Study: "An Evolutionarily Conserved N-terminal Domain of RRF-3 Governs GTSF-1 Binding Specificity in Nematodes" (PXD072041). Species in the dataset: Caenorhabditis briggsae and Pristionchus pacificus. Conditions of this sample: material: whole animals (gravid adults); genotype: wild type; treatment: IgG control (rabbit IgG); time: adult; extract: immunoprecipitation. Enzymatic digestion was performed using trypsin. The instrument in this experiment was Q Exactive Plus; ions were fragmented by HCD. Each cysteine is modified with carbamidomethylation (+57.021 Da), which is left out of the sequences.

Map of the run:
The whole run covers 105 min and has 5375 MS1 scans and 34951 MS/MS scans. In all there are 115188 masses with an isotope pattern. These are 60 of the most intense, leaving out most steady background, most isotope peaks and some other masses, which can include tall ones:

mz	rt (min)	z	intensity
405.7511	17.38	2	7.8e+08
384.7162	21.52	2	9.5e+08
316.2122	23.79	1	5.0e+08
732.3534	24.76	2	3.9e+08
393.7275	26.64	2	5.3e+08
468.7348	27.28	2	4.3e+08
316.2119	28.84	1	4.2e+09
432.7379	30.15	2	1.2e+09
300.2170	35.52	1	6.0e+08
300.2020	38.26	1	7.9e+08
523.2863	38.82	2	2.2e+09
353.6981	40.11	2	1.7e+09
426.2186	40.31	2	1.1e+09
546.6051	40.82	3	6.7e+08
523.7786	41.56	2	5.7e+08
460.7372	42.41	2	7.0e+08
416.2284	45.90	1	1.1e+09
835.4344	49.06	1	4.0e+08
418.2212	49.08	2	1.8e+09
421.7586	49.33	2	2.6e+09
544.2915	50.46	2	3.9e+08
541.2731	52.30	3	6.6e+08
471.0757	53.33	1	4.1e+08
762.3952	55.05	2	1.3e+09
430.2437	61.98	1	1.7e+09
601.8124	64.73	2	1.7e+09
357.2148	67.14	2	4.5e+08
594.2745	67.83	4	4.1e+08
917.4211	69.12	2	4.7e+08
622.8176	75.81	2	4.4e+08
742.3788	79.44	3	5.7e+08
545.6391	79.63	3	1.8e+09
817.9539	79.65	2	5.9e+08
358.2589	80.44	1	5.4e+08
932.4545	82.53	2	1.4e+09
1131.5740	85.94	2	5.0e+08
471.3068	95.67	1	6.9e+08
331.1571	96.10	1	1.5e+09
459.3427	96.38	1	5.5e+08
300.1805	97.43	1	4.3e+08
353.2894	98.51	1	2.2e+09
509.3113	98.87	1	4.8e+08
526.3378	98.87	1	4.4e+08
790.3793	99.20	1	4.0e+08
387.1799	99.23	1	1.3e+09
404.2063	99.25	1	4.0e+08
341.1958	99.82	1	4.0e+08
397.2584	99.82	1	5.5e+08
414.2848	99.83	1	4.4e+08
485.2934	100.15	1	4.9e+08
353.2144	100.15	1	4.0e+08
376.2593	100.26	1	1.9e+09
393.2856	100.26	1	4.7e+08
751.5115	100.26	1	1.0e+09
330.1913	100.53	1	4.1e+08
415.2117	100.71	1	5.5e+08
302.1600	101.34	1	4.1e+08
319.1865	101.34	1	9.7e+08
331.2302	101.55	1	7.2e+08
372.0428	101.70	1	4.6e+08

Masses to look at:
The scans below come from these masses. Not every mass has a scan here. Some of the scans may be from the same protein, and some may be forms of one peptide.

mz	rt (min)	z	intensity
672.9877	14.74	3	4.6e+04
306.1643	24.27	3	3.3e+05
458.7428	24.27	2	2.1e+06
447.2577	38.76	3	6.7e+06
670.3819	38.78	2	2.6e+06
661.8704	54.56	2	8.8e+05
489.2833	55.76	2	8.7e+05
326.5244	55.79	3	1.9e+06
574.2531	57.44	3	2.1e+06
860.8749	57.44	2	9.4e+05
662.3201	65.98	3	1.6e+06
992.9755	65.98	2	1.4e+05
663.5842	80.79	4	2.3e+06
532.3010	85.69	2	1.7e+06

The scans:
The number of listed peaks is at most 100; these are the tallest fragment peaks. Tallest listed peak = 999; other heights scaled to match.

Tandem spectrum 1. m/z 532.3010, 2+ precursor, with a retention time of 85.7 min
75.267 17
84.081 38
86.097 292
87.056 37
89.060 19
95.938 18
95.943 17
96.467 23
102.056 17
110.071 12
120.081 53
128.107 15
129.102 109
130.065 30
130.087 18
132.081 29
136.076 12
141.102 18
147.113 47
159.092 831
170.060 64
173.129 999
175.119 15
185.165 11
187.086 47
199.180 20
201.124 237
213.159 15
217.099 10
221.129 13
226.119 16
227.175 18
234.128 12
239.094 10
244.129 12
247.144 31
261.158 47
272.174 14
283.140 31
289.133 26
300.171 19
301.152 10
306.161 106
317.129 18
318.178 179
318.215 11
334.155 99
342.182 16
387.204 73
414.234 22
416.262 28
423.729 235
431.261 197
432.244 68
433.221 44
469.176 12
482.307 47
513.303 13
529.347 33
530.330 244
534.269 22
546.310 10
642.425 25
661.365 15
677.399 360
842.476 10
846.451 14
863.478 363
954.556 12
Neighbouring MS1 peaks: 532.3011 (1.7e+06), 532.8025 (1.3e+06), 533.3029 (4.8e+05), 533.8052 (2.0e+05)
Fragment ions:
y1: 147.113
y2: 261.158
y3: 318.178
y4: 431.261
y5: 530.330
y6: 677.399
y7: 863.478
y7(2+): 432.244
b2: 201.124
b3: 387.204
b4: 534.269
y1-H2O: 129.102
y1-NH3: 130.087
y2-NH3: 244.129
y3-NH3: 301.152
y4-NH3: 414.234
y5-NH3: 513.303
y7-NH3: 846.451
y7-NH3(2+): 423.729
a2: 173.129
internal-VI-CO: 185.165
internal-VI: 213.159
internal-FV: 247.144
internal-LW-CO: 272.174
internal-LW: 300.171
internal-WF-CO: 306.161
internal-WF: 334.155
internal-WFV: 433.221
internal-LWFV: 546.310
Imm-K-NH3: 84.081
Imm-L/I: 86.097
Imm-N: 87.056
Imm-F: 120.081
Imm-W: 159.092
Possible sequences:
1. SLWFVIGNK (firm)
Protein: Endoplasmic reticulum-Golgi intermediate compartment protein 3 (WBGene00113262, A0A2A6BET3, Pristionchus pacificus)

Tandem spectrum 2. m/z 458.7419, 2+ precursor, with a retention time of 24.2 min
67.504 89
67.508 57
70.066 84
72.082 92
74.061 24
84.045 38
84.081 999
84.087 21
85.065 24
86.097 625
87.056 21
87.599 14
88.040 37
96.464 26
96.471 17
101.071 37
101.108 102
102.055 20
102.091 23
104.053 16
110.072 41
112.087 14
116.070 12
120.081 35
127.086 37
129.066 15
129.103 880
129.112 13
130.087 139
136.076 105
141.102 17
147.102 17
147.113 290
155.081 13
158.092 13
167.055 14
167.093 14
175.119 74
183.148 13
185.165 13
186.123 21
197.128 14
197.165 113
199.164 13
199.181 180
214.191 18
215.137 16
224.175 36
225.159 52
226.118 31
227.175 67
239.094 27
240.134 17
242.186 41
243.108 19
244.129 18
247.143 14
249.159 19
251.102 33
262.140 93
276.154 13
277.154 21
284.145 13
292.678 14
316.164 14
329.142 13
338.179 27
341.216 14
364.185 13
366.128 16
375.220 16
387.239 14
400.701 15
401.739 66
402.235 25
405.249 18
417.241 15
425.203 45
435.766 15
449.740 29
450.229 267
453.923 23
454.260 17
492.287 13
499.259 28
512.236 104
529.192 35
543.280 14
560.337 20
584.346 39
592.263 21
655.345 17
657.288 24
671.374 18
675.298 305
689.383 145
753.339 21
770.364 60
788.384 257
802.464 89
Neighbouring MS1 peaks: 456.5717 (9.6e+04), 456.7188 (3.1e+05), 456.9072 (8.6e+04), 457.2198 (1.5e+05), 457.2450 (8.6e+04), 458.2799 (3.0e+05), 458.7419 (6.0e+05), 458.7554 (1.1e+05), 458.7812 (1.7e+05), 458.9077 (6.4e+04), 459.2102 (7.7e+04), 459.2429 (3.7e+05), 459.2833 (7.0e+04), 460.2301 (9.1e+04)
Fragment ions:
y1: 147.113
y2: 262.140
y3: 425.203
y4: 512.236
y5: 675.298
y6: 788.384
b2: 242.186
b3: 405.249
b4: 492.287
b5: 655.345
b6: 770.364
y1-H2O: 129.103
y1-NH3: 130.087
y2-H2O: 244.129
y5-H2O: 657.288
b2-H2O: 224.175
b2-NH3: 225.159
b3-H2O: 387.239
b6-NH3: 753.339
a1: 101.108
a2: 214.191
parent-H2O(2+): 449.740
parent-NH3(2+): 450.229
internal-LYS: 364.185
internal-SYD: 366.128
internal-YSYD: 529.192
Imm-K-NH3: 84.081
Imm-L/I: 86.097
Imm-D: 88.040
Imm-Y: 136.076
Possible sequences:
1. KLYSYDK (firm)
Protein: Endoplasmic reticulum-Golgi intermediate compartment protein 3 (WBGene00113262, A0A2A6BET3, Pristionchus pacificus)

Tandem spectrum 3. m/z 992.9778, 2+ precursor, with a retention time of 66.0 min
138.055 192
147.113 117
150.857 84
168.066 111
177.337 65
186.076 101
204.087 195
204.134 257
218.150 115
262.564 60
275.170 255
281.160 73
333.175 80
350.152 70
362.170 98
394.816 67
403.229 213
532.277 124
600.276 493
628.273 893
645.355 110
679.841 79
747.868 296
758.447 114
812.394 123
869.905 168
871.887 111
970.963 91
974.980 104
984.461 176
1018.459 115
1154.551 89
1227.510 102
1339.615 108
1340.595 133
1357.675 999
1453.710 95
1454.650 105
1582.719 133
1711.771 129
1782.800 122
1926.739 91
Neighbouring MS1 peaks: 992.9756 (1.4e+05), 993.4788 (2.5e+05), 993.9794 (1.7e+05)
Fragment ions:
y1: 147.113
y2: 204.134
y3: 275.170
y4: 403.229
y5: 532.277
y6: 645.355
y7: 758.447
y13: 1357.675
y14(2+): 747.868
y15(2+): 812.394
y16(2+): 869.905
b3: 362.170
b5: 628.273
b11: 1227.510
b12: 1340.595
b14: 1582.719
a5: 600.276
parent-NH3(2+): 984.461
Possible sequences:
1. FVDEHPGGCEVLLEQAGK (firm)
Protein: Endoplasmic reticulum-Golgi intermediate compartment protein 3 (WBGene00113262, A0A2A6BET3, Pristionchus pacificus)

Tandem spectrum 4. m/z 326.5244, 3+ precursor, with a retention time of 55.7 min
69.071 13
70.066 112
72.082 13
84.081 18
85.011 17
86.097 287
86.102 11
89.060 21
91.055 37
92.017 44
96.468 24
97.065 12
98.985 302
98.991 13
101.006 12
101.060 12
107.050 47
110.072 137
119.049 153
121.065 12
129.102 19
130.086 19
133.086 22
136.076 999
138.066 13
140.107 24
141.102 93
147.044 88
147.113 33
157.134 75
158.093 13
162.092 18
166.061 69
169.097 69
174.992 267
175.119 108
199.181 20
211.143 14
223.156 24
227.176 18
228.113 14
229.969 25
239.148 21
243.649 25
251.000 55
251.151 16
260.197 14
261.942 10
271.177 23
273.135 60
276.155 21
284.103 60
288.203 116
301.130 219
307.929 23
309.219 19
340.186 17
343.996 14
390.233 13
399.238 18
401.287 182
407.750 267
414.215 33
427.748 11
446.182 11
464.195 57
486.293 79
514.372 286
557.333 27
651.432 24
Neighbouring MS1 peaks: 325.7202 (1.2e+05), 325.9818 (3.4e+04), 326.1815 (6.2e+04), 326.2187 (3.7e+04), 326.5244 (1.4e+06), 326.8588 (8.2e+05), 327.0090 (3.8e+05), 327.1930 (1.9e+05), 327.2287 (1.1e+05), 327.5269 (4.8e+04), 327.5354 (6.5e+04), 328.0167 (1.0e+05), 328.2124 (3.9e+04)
Fragment ions:
y1: 175.119
y2: 288.203
y3: 401.287
y4: 514.372
y5: 651.432
y6(2+): 407.750
b3: 464.195
y1-NH3: 158.093
y2-NH3: 271.177
y6-NH3(2+): 399.238
b3-H2O: 446.182
internal-IL-CO: 199.181
internal-HI-CO: 223.156
internal-IL: 227.176
internal-HI: 251.151
internal-YH-CO: 273.135
internal-YH: 301.130
internal-YHI: 414.215
Imm-L/I: 86.097
Imm-H: 110.072
Imm-Y: 136.076
Possible sequences:
1. YYHILIR (firm)
Protein: Cey-2 (WBGene00104191, A0A454XJL1, Pristionchus pacificus)

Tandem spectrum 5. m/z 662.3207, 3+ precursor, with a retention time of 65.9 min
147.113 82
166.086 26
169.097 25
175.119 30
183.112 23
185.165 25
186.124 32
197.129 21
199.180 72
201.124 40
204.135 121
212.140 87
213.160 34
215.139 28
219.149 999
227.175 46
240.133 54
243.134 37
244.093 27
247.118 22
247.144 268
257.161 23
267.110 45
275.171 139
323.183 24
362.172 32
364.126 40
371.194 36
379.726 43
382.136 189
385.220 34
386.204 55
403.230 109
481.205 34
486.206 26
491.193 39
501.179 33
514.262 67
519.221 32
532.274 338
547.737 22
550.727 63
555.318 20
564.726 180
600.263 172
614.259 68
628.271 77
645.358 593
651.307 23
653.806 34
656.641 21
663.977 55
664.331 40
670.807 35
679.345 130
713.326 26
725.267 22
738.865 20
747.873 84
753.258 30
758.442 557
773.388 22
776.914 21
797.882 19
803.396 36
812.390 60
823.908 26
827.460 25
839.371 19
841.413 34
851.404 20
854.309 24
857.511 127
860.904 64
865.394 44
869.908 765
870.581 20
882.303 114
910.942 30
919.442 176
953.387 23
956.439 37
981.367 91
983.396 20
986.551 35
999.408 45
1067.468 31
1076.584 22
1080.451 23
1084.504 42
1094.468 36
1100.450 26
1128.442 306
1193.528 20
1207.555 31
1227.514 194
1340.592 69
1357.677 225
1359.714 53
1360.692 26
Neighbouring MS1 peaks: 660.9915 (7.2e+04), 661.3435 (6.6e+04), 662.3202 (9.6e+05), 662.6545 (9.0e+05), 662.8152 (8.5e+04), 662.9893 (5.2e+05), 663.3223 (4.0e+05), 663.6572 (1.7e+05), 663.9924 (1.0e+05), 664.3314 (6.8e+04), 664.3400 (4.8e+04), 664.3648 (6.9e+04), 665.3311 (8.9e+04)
Same neutral mass as scan 3, in a different charge state and at about the same time. Shared peaks include that scan's y4, y5, y6, y7, y13, y14(2+), y15(2+) and y16(2+).
Fragment ions:
y1: 147.113
y2: 204.135
y3: 275.171
y4: 403.230
y5: 532.274
y6: 645.358
y6(2+): 323.183
y7: 758.442
y7(2+): 379.726
y8: 857.511
y9: 986.551
y13: 1357.677
y13(2+): 679.345
y14(2+): 747.873
y15(2+): 812.390
y16(2+): 869.908
y17(2+): 919.442
b2: 247.144
b3: 362.172
b5: 628.271
b8: 839.371
b9: 999.408
b10: 1128.442
b10(2+): 564.726
b11: 1227.514
b11(2+): 614.259
b12: 1340.592
b12(2+): 670.807
y2-H2O: 186.124
y3-H2O: 257.161
y4-H2O: 385.220
y4-NH3: 386.204
y5-H2O: 514.262
y14-H2O(2+): 738.865
y15-H2O(2+): 803.396
y16-H2O(2+): 860.904
a2: 219.149
a10: 1100.450
parent-NH3(3+): 656.641
internal-VL-CO: 185.165
internal-LL-CO: 199.180
internal-VL: 213.160
internal-LE-CO: 215.139
internal-LL: 227.175
internal-LE: 243.134
internal-EH: 267.110
internal-DEH-H2O: 364.126
internal-LEQ: 371.194
internal-DEH: 382.136
internal-VDEH: 481.205
internal-PGGCE: 501.179
Possible sequences:
1. FVDEHPGGCEVLLEQAGK (firm)
Protein: Endoplasmic reticulum-Golgi intermediate compartment protein 3 (WBGene00113262, A0A2A6BET3, Pristionchus pacificus)

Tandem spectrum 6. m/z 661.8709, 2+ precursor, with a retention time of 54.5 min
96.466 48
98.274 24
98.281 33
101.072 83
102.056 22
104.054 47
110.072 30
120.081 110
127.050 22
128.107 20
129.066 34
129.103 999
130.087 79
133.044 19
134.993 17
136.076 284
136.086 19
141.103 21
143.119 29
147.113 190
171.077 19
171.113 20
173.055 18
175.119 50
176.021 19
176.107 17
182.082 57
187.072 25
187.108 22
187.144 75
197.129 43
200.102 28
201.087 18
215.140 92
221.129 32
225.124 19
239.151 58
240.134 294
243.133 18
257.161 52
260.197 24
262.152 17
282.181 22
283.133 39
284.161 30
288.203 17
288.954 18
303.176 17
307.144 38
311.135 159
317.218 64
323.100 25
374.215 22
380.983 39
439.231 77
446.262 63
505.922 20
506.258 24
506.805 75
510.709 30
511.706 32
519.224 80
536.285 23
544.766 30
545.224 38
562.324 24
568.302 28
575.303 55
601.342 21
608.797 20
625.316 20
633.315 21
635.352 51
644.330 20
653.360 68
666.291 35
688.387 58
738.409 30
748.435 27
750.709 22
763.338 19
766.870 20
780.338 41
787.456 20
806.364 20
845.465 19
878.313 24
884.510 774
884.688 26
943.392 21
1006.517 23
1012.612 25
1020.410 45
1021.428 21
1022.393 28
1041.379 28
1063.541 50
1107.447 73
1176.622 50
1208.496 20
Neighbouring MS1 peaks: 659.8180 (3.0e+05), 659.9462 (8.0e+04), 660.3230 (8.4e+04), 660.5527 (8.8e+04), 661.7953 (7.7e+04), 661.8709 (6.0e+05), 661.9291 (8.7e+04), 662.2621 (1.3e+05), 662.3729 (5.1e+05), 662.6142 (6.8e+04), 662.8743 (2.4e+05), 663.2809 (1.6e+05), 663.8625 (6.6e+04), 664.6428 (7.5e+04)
Fragment ions:
y1: 147.113
y2: 260.197
y3: 317.218
y4: 446.262
y5: 575.303
y6: 688.387
y7: 787.456
y8: 884.510
y9: 1012.612
y9(2+): 506.805
b3: 311.135
b4: 439.231
b5: 536.285
b6: 635.352
b7: 748.435
b9: 1006.517
b10: 1063.541
b11: 1176.622
y1-H2O: 129.103
y1-NH3: 130.087
y10-NH3(2+): 562.324
parent-NH3(2+): 653.360
internal-PVLEEG: 625.316
Imm-Q: 101.072
Imm-E: 102.056
Possible sequences:
1. (pyro)-QAQKPVLEEGIK (firm)
Protein: Cey-2 (WBGene00104191, A0A454XJL1, Pristionchus pacificus)

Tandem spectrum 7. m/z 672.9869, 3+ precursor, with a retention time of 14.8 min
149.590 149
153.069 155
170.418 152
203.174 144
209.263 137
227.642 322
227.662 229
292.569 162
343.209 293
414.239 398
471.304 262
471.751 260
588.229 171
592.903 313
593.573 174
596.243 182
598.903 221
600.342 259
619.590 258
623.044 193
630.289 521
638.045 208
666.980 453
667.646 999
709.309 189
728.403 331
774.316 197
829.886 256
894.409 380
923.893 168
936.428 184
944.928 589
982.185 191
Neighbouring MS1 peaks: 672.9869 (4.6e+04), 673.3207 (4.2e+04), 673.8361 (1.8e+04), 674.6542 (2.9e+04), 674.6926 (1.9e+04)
Fragment ions:
y3: 343.209
y4: 471.304
y5: 600.342
y6: 728.403
y7(2+): 414.239
y8(2+): 471.751
y15(2+): 829.886
y16(2+): 894.409
y17(2+): 944.928
y17(3+): 630.289
b13(2+): 709.309
y4-NH3(2+): 227.642
y17-NH3(2+): 936.428
parent-H2O(3+): 666.980
Possible sequences:
1. KTEGDAKDDDDVQEKPAR (firm)
Protein: Cey-2 (WBGene00104191, A0A454XJL1, Pristionchus pacificus)

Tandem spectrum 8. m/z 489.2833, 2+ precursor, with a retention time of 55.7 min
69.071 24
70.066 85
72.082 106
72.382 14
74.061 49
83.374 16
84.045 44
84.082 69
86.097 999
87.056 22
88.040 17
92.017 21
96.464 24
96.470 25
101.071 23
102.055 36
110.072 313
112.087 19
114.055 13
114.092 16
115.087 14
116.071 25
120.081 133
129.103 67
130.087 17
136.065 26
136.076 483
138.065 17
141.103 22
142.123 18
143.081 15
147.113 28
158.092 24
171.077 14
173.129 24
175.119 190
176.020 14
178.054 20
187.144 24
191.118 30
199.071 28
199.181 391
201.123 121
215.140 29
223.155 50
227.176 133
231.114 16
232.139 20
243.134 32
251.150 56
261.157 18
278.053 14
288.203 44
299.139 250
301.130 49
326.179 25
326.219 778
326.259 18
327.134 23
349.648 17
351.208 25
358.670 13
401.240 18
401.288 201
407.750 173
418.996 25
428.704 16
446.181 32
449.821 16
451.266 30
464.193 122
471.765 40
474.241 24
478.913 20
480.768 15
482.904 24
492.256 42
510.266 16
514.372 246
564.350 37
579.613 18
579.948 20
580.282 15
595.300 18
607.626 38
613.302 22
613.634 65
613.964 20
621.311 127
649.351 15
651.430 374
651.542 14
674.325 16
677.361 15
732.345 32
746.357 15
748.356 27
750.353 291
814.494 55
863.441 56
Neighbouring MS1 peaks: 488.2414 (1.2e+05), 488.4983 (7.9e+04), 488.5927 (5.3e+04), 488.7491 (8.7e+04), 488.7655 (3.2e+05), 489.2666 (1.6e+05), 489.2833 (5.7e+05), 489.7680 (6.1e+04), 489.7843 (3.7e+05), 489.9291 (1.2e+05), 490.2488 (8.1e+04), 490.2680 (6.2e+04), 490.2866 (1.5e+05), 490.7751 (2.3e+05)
The same neutral mass as scan 4, at another charge and at about the same time. Recurring here: that scan's b3, y1, y2, y3, y4, y5 and y6(2+).
Fragment ions:
y1: 175.119
y2: 288.203
y3: 401.288
y4: 514.372
y5: 651.430
y5(2+): 326.219
y6: 814.494
y6(2+): 407.750
b2: 327.134
b3: 464.193
y1-NH3: 158.092
b3-H2O: 446.181
a2: 299.139
parent-NH3(2+): 480.768
internal-HI-CO: 223.155
internal-HI: 251.150
internal-YH: 301.130
Imm-L/I: 86.097
Imm-H: 110.072
Imm-R-NH3: 112.087
Imm-Y: 136.076
Possible sequences:
1. YYHILIR (firm)
Protein: Cey-2 (WBGene00104191, A0A454XJL1, Pristionchus pacificus)
Probable second peptide in the scan: LLEFNQGR [z=2] - b2 227.176, y2 232.139, y4 474.241, y5 621.311, y6 750.353, y7 863.441

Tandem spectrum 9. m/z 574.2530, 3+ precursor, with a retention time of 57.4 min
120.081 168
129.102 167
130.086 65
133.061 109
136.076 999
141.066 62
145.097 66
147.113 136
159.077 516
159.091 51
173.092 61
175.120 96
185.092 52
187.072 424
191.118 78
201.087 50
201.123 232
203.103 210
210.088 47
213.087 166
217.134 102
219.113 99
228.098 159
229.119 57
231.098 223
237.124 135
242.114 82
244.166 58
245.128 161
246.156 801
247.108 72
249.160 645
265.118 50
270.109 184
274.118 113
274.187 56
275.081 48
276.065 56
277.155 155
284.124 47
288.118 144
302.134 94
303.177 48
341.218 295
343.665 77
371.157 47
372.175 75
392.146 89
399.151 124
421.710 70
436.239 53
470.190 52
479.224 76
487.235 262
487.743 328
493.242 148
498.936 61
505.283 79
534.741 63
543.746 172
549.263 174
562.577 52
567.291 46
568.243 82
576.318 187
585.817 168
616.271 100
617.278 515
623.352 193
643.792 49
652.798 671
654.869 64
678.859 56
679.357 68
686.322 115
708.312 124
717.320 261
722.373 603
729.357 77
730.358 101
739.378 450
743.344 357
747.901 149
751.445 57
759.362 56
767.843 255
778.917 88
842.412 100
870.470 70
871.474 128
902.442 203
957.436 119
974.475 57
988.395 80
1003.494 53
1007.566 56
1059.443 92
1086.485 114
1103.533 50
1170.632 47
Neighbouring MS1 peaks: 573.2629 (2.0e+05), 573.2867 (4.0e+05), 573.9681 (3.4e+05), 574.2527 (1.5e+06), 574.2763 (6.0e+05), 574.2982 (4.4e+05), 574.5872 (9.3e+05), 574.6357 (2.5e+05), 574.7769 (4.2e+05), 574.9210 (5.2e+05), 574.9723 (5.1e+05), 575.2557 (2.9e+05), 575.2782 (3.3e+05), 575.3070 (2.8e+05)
Fragment ions:
y1: 175.120
y2: 246.156
y5: 549.263
y6: 686.322
y6(2+): 343.665
y7: 743.344
y7(2+): 372.175
y8: 842.412
y8(2+): 421.710
y9: 957.436
y9(2+): 479.224
y10: 1086.485
y10(2+): 543.746
y11(2+): 617.278
y12(2+): 652.798
y13(2+): 717.320
y14(2+): 767.843
b2: 187.072
b3: 288.118
y10-H2O(2+): 534.741
y12-H2O(2+): 643.792
y13-H2O(2+): 708.312
b3-H2O: 270.109
b4-H2O: 399.151
b5-H2O: 470.190
a2: 159.077
parent-H2O(3+): 568.243
internal-ATE-H2O: 284.124
internal-ATE: 302.134
internal-FED: 392.146
Imm-F: 120.081
Possible sequences:
1. DATEAFEDVGHSTDAR (firm)
Protein: Endoplasmic reticulum-Golgi intermediate compartment protein 3 (WBGene00113262, A0A2A6BET3, Pristionchus pacificus)

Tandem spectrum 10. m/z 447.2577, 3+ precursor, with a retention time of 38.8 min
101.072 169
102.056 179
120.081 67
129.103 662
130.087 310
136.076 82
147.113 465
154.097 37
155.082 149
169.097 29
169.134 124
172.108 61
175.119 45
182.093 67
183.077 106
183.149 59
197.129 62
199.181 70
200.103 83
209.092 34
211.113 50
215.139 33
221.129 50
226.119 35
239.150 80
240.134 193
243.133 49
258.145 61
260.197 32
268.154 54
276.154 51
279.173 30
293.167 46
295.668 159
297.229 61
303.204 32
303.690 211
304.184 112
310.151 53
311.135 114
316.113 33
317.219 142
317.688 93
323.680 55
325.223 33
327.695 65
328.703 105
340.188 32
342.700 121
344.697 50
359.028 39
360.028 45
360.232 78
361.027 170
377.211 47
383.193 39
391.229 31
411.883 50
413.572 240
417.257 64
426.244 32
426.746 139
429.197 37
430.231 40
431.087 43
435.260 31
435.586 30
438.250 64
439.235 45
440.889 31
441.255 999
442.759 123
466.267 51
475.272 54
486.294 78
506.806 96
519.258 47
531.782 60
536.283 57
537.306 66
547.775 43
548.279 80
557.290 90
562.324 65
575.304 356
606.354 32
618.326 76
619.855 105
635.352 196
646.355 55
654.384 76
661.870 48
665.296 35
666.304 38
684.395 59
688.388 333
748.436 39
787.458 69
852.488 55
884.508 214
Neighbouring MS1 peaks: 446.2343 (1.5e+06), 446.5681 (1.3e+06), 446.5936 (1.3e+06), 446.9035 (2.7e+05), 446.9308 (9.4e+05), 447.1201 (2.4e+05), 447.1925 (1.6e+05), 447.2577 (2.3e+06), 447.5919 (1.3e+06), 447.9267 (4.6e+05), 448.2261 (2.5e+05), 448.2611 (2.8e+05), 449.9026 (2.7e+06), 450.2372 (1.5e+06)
Against scan 6, this peptide measures about 17.02 Da heavier. Recurring here: that scan's y1, y2, y3, y5, y6, y7, y8 and y9(2+).
Fragment ions:
y1: 147.113
y2: 260.197
y3: 317.219
y5: 575.304
y6: 688.388
y6(2+): 344.697
y7: 787.458
y8: 884.508
y8(2+): 442.759
y9(2+): 506.806
y11(2+): 606.354
b2: 200.103
y1-H2O: 129.103
y1-NH3: 130.087
y5-H2O: 557.290
y10-NH3(2+): 562.324
b2-H2O: 182.093
b2-NH3: 183.077
b3-H2O: 310.151
b3-NH3: 311.135
b4-H2O: 438.250
b4-NH3: 439.235
b5-NH3: 536.283
b5-H2O(2+): 268.154
b6-NH3: 635.352
b6-H2O(2+): 317.688
b7-NH3: 748.436
b10-H2O(2+): 531.782
a1: 101.072
a2: 172.108
parent-H2O(3+): 441.255
internal-PV-CO: 169.134
internal-PV: 197.129
internal-LE-CO: 215.139
internal-LE: 243.133
internal-EEG: 316.113
internal-KPV: 325.223
internal-LEEG: 429.197
Imm-E: 102.056
Possible sequences:
1. QAQKPVLEEGIK (firm)
Protein: Cey-2 (WBGene00104191, A0A454XJL1, Pristionchus pacificus)

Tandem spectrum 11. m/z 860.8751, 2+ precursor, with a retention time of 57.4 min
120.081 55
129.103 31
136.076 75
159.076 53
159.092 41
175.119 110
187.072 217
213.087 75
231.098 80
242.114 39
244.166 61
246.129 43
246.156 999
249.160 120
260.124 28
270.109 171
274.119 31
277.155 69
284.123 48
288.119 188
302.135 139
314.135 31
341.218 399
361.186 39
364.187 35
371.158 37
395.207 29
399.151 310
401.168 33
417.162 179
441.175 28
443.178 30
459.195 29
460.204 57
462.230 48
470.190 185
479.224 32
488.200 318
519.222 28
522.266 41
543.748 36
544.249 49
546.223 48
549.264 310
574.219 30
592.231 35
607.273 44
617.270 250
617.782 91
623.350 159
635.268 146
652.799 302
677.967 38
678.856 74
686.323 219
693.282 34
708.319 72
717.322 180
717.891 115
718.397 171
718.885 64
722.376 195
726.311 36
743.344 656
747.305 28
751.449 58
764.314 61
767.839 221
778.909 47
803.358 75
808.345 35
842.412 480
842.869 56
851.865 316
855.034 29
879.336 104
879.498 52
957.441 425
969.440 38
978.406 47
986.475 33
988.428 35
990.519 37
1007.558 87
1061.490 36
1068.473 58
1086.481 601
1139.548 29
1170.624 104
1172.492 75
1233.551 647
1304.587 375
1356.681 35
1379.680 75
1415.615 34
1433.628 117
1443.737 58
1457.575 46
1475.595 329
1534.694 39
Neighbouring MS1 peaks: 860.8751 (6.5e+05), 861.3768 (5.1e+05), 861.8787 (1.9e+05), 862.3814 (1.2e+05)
Same neutral mass as scan 9, in a different charge state and at about the same time. Recurring here: scan 9's y8, y9, y9(2+), y10, y10(2+), y12(2+), y13(2+) and y14(2+).
Fragment ions:
y1: 175.119
y2: 246.156
y3: 361.186
y4: 462.230
y5: 549.264
y6: 686.323
y7: 743.344
y8: 842.412
y9: 957.441
y9(2+): 479.224
y10: 1086.481
y10(2+): 543.748
y11: 1233.551
y12: 1304.587
y12(2+): 652.799
y13: 1433.628
y13(2+): 717.322
y14: 1534.694
y14(2+): 767.839
y15(2+): 803.358
b2: 187.072
b3: 288.119
b4: 417.162
b5: 488.200
b6: 635.268
b7: 764.314
b8: 879.336
b9: 978.406
b11: 1172.492
b14: 1475.595
y7-NH3: 726.311
y10-H2O: 1068.473
y13-H2O: 1415.615
y13-H2O(2+): 708.319
b3-H2O: 270.109
b4-H2O: 399.151
b5-H2O: 470.190
b14-H2O: 1457.575
a2: 159.076
a3: 260.124
a5: 460.204
a6: 607.273
parent-H2O(2+): 851.865
internal-TE-H2O: 213.087
internal-TE: 231.098
internal-ATE-H2O: 284.123
internal-ATE: 302.135
internal-EDVG: 401.168
internal-HSTD: 441.175
Imm-F: 120.081
y10(2+) isotope: 544.249
Possible sequences:
1. DATEAFEDVGHSTDAR (firm)
Protein: Endoplasmic reticulum-Golgi intermediate compartment protein 3 (WBGene00113262, A0A2A6BET3, Pristionchus pacificus)

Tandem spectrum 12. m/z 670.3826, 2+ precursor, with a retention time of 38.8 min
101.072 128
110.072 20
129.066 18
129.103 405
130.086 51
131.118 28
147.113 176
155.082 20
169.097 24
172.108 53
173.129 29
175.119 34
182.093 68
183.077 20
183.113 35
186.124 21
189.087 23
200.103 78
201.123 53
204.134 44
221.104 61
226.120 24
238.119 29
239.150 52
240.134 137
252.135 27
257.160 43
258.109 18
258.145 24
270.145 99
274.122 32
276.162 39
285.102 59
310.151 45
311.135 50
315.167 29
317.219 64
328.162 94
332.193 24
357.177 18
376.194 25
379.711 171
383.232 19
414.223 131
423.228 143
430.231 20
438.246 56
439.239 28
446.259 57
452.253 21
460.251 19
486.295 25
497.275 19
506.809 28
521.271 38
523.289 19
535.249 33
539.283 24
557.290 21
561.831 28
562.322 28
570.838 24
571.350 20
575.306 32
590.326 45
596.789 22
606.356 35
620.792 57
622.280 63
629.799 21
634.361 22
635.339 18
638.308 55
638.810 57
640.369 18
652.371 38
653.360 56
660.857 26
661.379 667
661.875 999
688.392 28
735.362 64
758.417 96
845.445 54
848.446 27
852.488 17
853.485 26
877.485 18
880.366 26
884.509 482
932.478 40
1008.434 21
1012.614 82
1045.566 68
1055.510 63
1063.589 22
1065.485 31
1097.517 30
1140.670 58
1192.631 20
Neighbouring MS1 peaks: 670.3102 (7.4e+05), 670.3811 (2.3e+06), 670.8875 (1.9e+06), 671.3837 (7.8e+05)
The same neutral mass as scan 10, in a different charge state and at about the same time. Shared peaks include that scan's b2, y1, y3, y5, y6, y8, y9(2+) and y11(2+).
Fragment ions:
y1: 147.113
y3: 317.219
y4: 446.259
y5: 575.306
y6: 688.392
y8: 884.509
y9: 1012.614
y9(2+): 506.809
y10: 1140.670
y10(2+): 570.838
y11(2+): 606.356
b2: 200.103
b3: 328.162
b6: 652.371
b7(2+): 383.232
y1-H2O: 129.103
y1-NH3: 130.086
y5-H2O: 557.290
y10-H2O(2+): 561.831
y10-NH3(2+): 562.322
b2-H2O: 182.093
b2-NH3: 183.077
b3-H2O: 310.151
b3-NH3: 311.135
b4-H2O: 438.246
b6-H2O: 634.361
b6-NH3: 635.339
b8-NH3: 877.485
b8-NH3(2+): 439.239
a1: 101.072
a2: 172.108
parent-H2O(2+): 661.379
parent-NH3(2+): 661.875
internal-QK: 257.160
Possible sequences:
1. QAQKPVLEEGIK (firm)
Protein: Cey-2 (WBGene00104191, A0A454XJL1, Pristionchus pacificus)

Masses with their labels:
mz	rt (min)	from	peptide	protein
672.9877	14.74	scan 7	KTEGDAKDDDDVQEKPAR	Cey-2 (A0A454XJL1)
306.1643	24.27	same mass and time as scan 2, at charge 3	KLYSYDK	Endoplasmic reticulum-Golgi intermediate compartment protein 3 (A0A2A6BET3)
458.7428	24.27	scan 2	KLYSYDK	Endoplasmic reticulum-Golgi intermediate compartment protein 3 (A0A2A6BET3)
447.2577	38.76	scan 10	QAQKPVLEEGIK	Cey-2 (A0A454XJL1)
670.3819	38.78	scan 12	QAQKPVLEEGIK	Cey-2 (A0A454XJL1)
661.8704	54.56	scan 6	(pyro)-QAQKPVLEEGIK	Cey-2 (A0A454XJL1)
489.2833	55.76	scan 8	YYHILIR	Cey-2 (A0A454XJL1)
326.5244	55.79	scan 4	YYHILIR	Cey-2 (A0A454XJL1)
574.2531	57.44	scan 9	DATEAFEDVGHSTDAR	Endoplasmic reticulum-Golgi intermediate compartment protein 3 (A0A2A6BET3)
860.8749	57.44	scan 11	DATEAFEDVGHSTDAR	Endoplasmic reticulum-Golgi intermediate compartment protein 3 (A0A2A6BET3)
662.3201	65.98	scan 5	FVDEHPGGCEVLLEQAGK	Endoplasmic reticulum-Golgi intermediate compartment protein 3 (A0A2A6BET3)
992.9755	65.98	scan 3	FVDEHPGGCEVLLEQAGK	Endoplasmic reticulum-Golgi intermediate compartment protein 3 (A0A2A6BET3)
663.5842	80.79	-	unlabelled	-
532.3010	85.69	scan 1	SLWFVIGNK	Endoplasmic reticulum-Golgi intermediate compartment protein 3 (A0A2A6BET3)

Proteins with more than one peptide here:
- Scans 1, 2, 3, 5, 9 and 11: 4 peptides of Endoplasmic reticulum-Golgi intermediate compartment protein 3 (WBGene00113262, A0A2A6BET3, Pristionchus pacificus). These scans cover residues 19-27, 34-67 and 84-90 of its 478 residues.
- Scans 4, 6, 7, 8, 10 and 12: 3 peptides of Cey-2 (WBGene00104191, A0A454XJL1, Pristionchus pacificus). These scans cover residues 52-63, 142-148 and 197-214 of its 261 residues.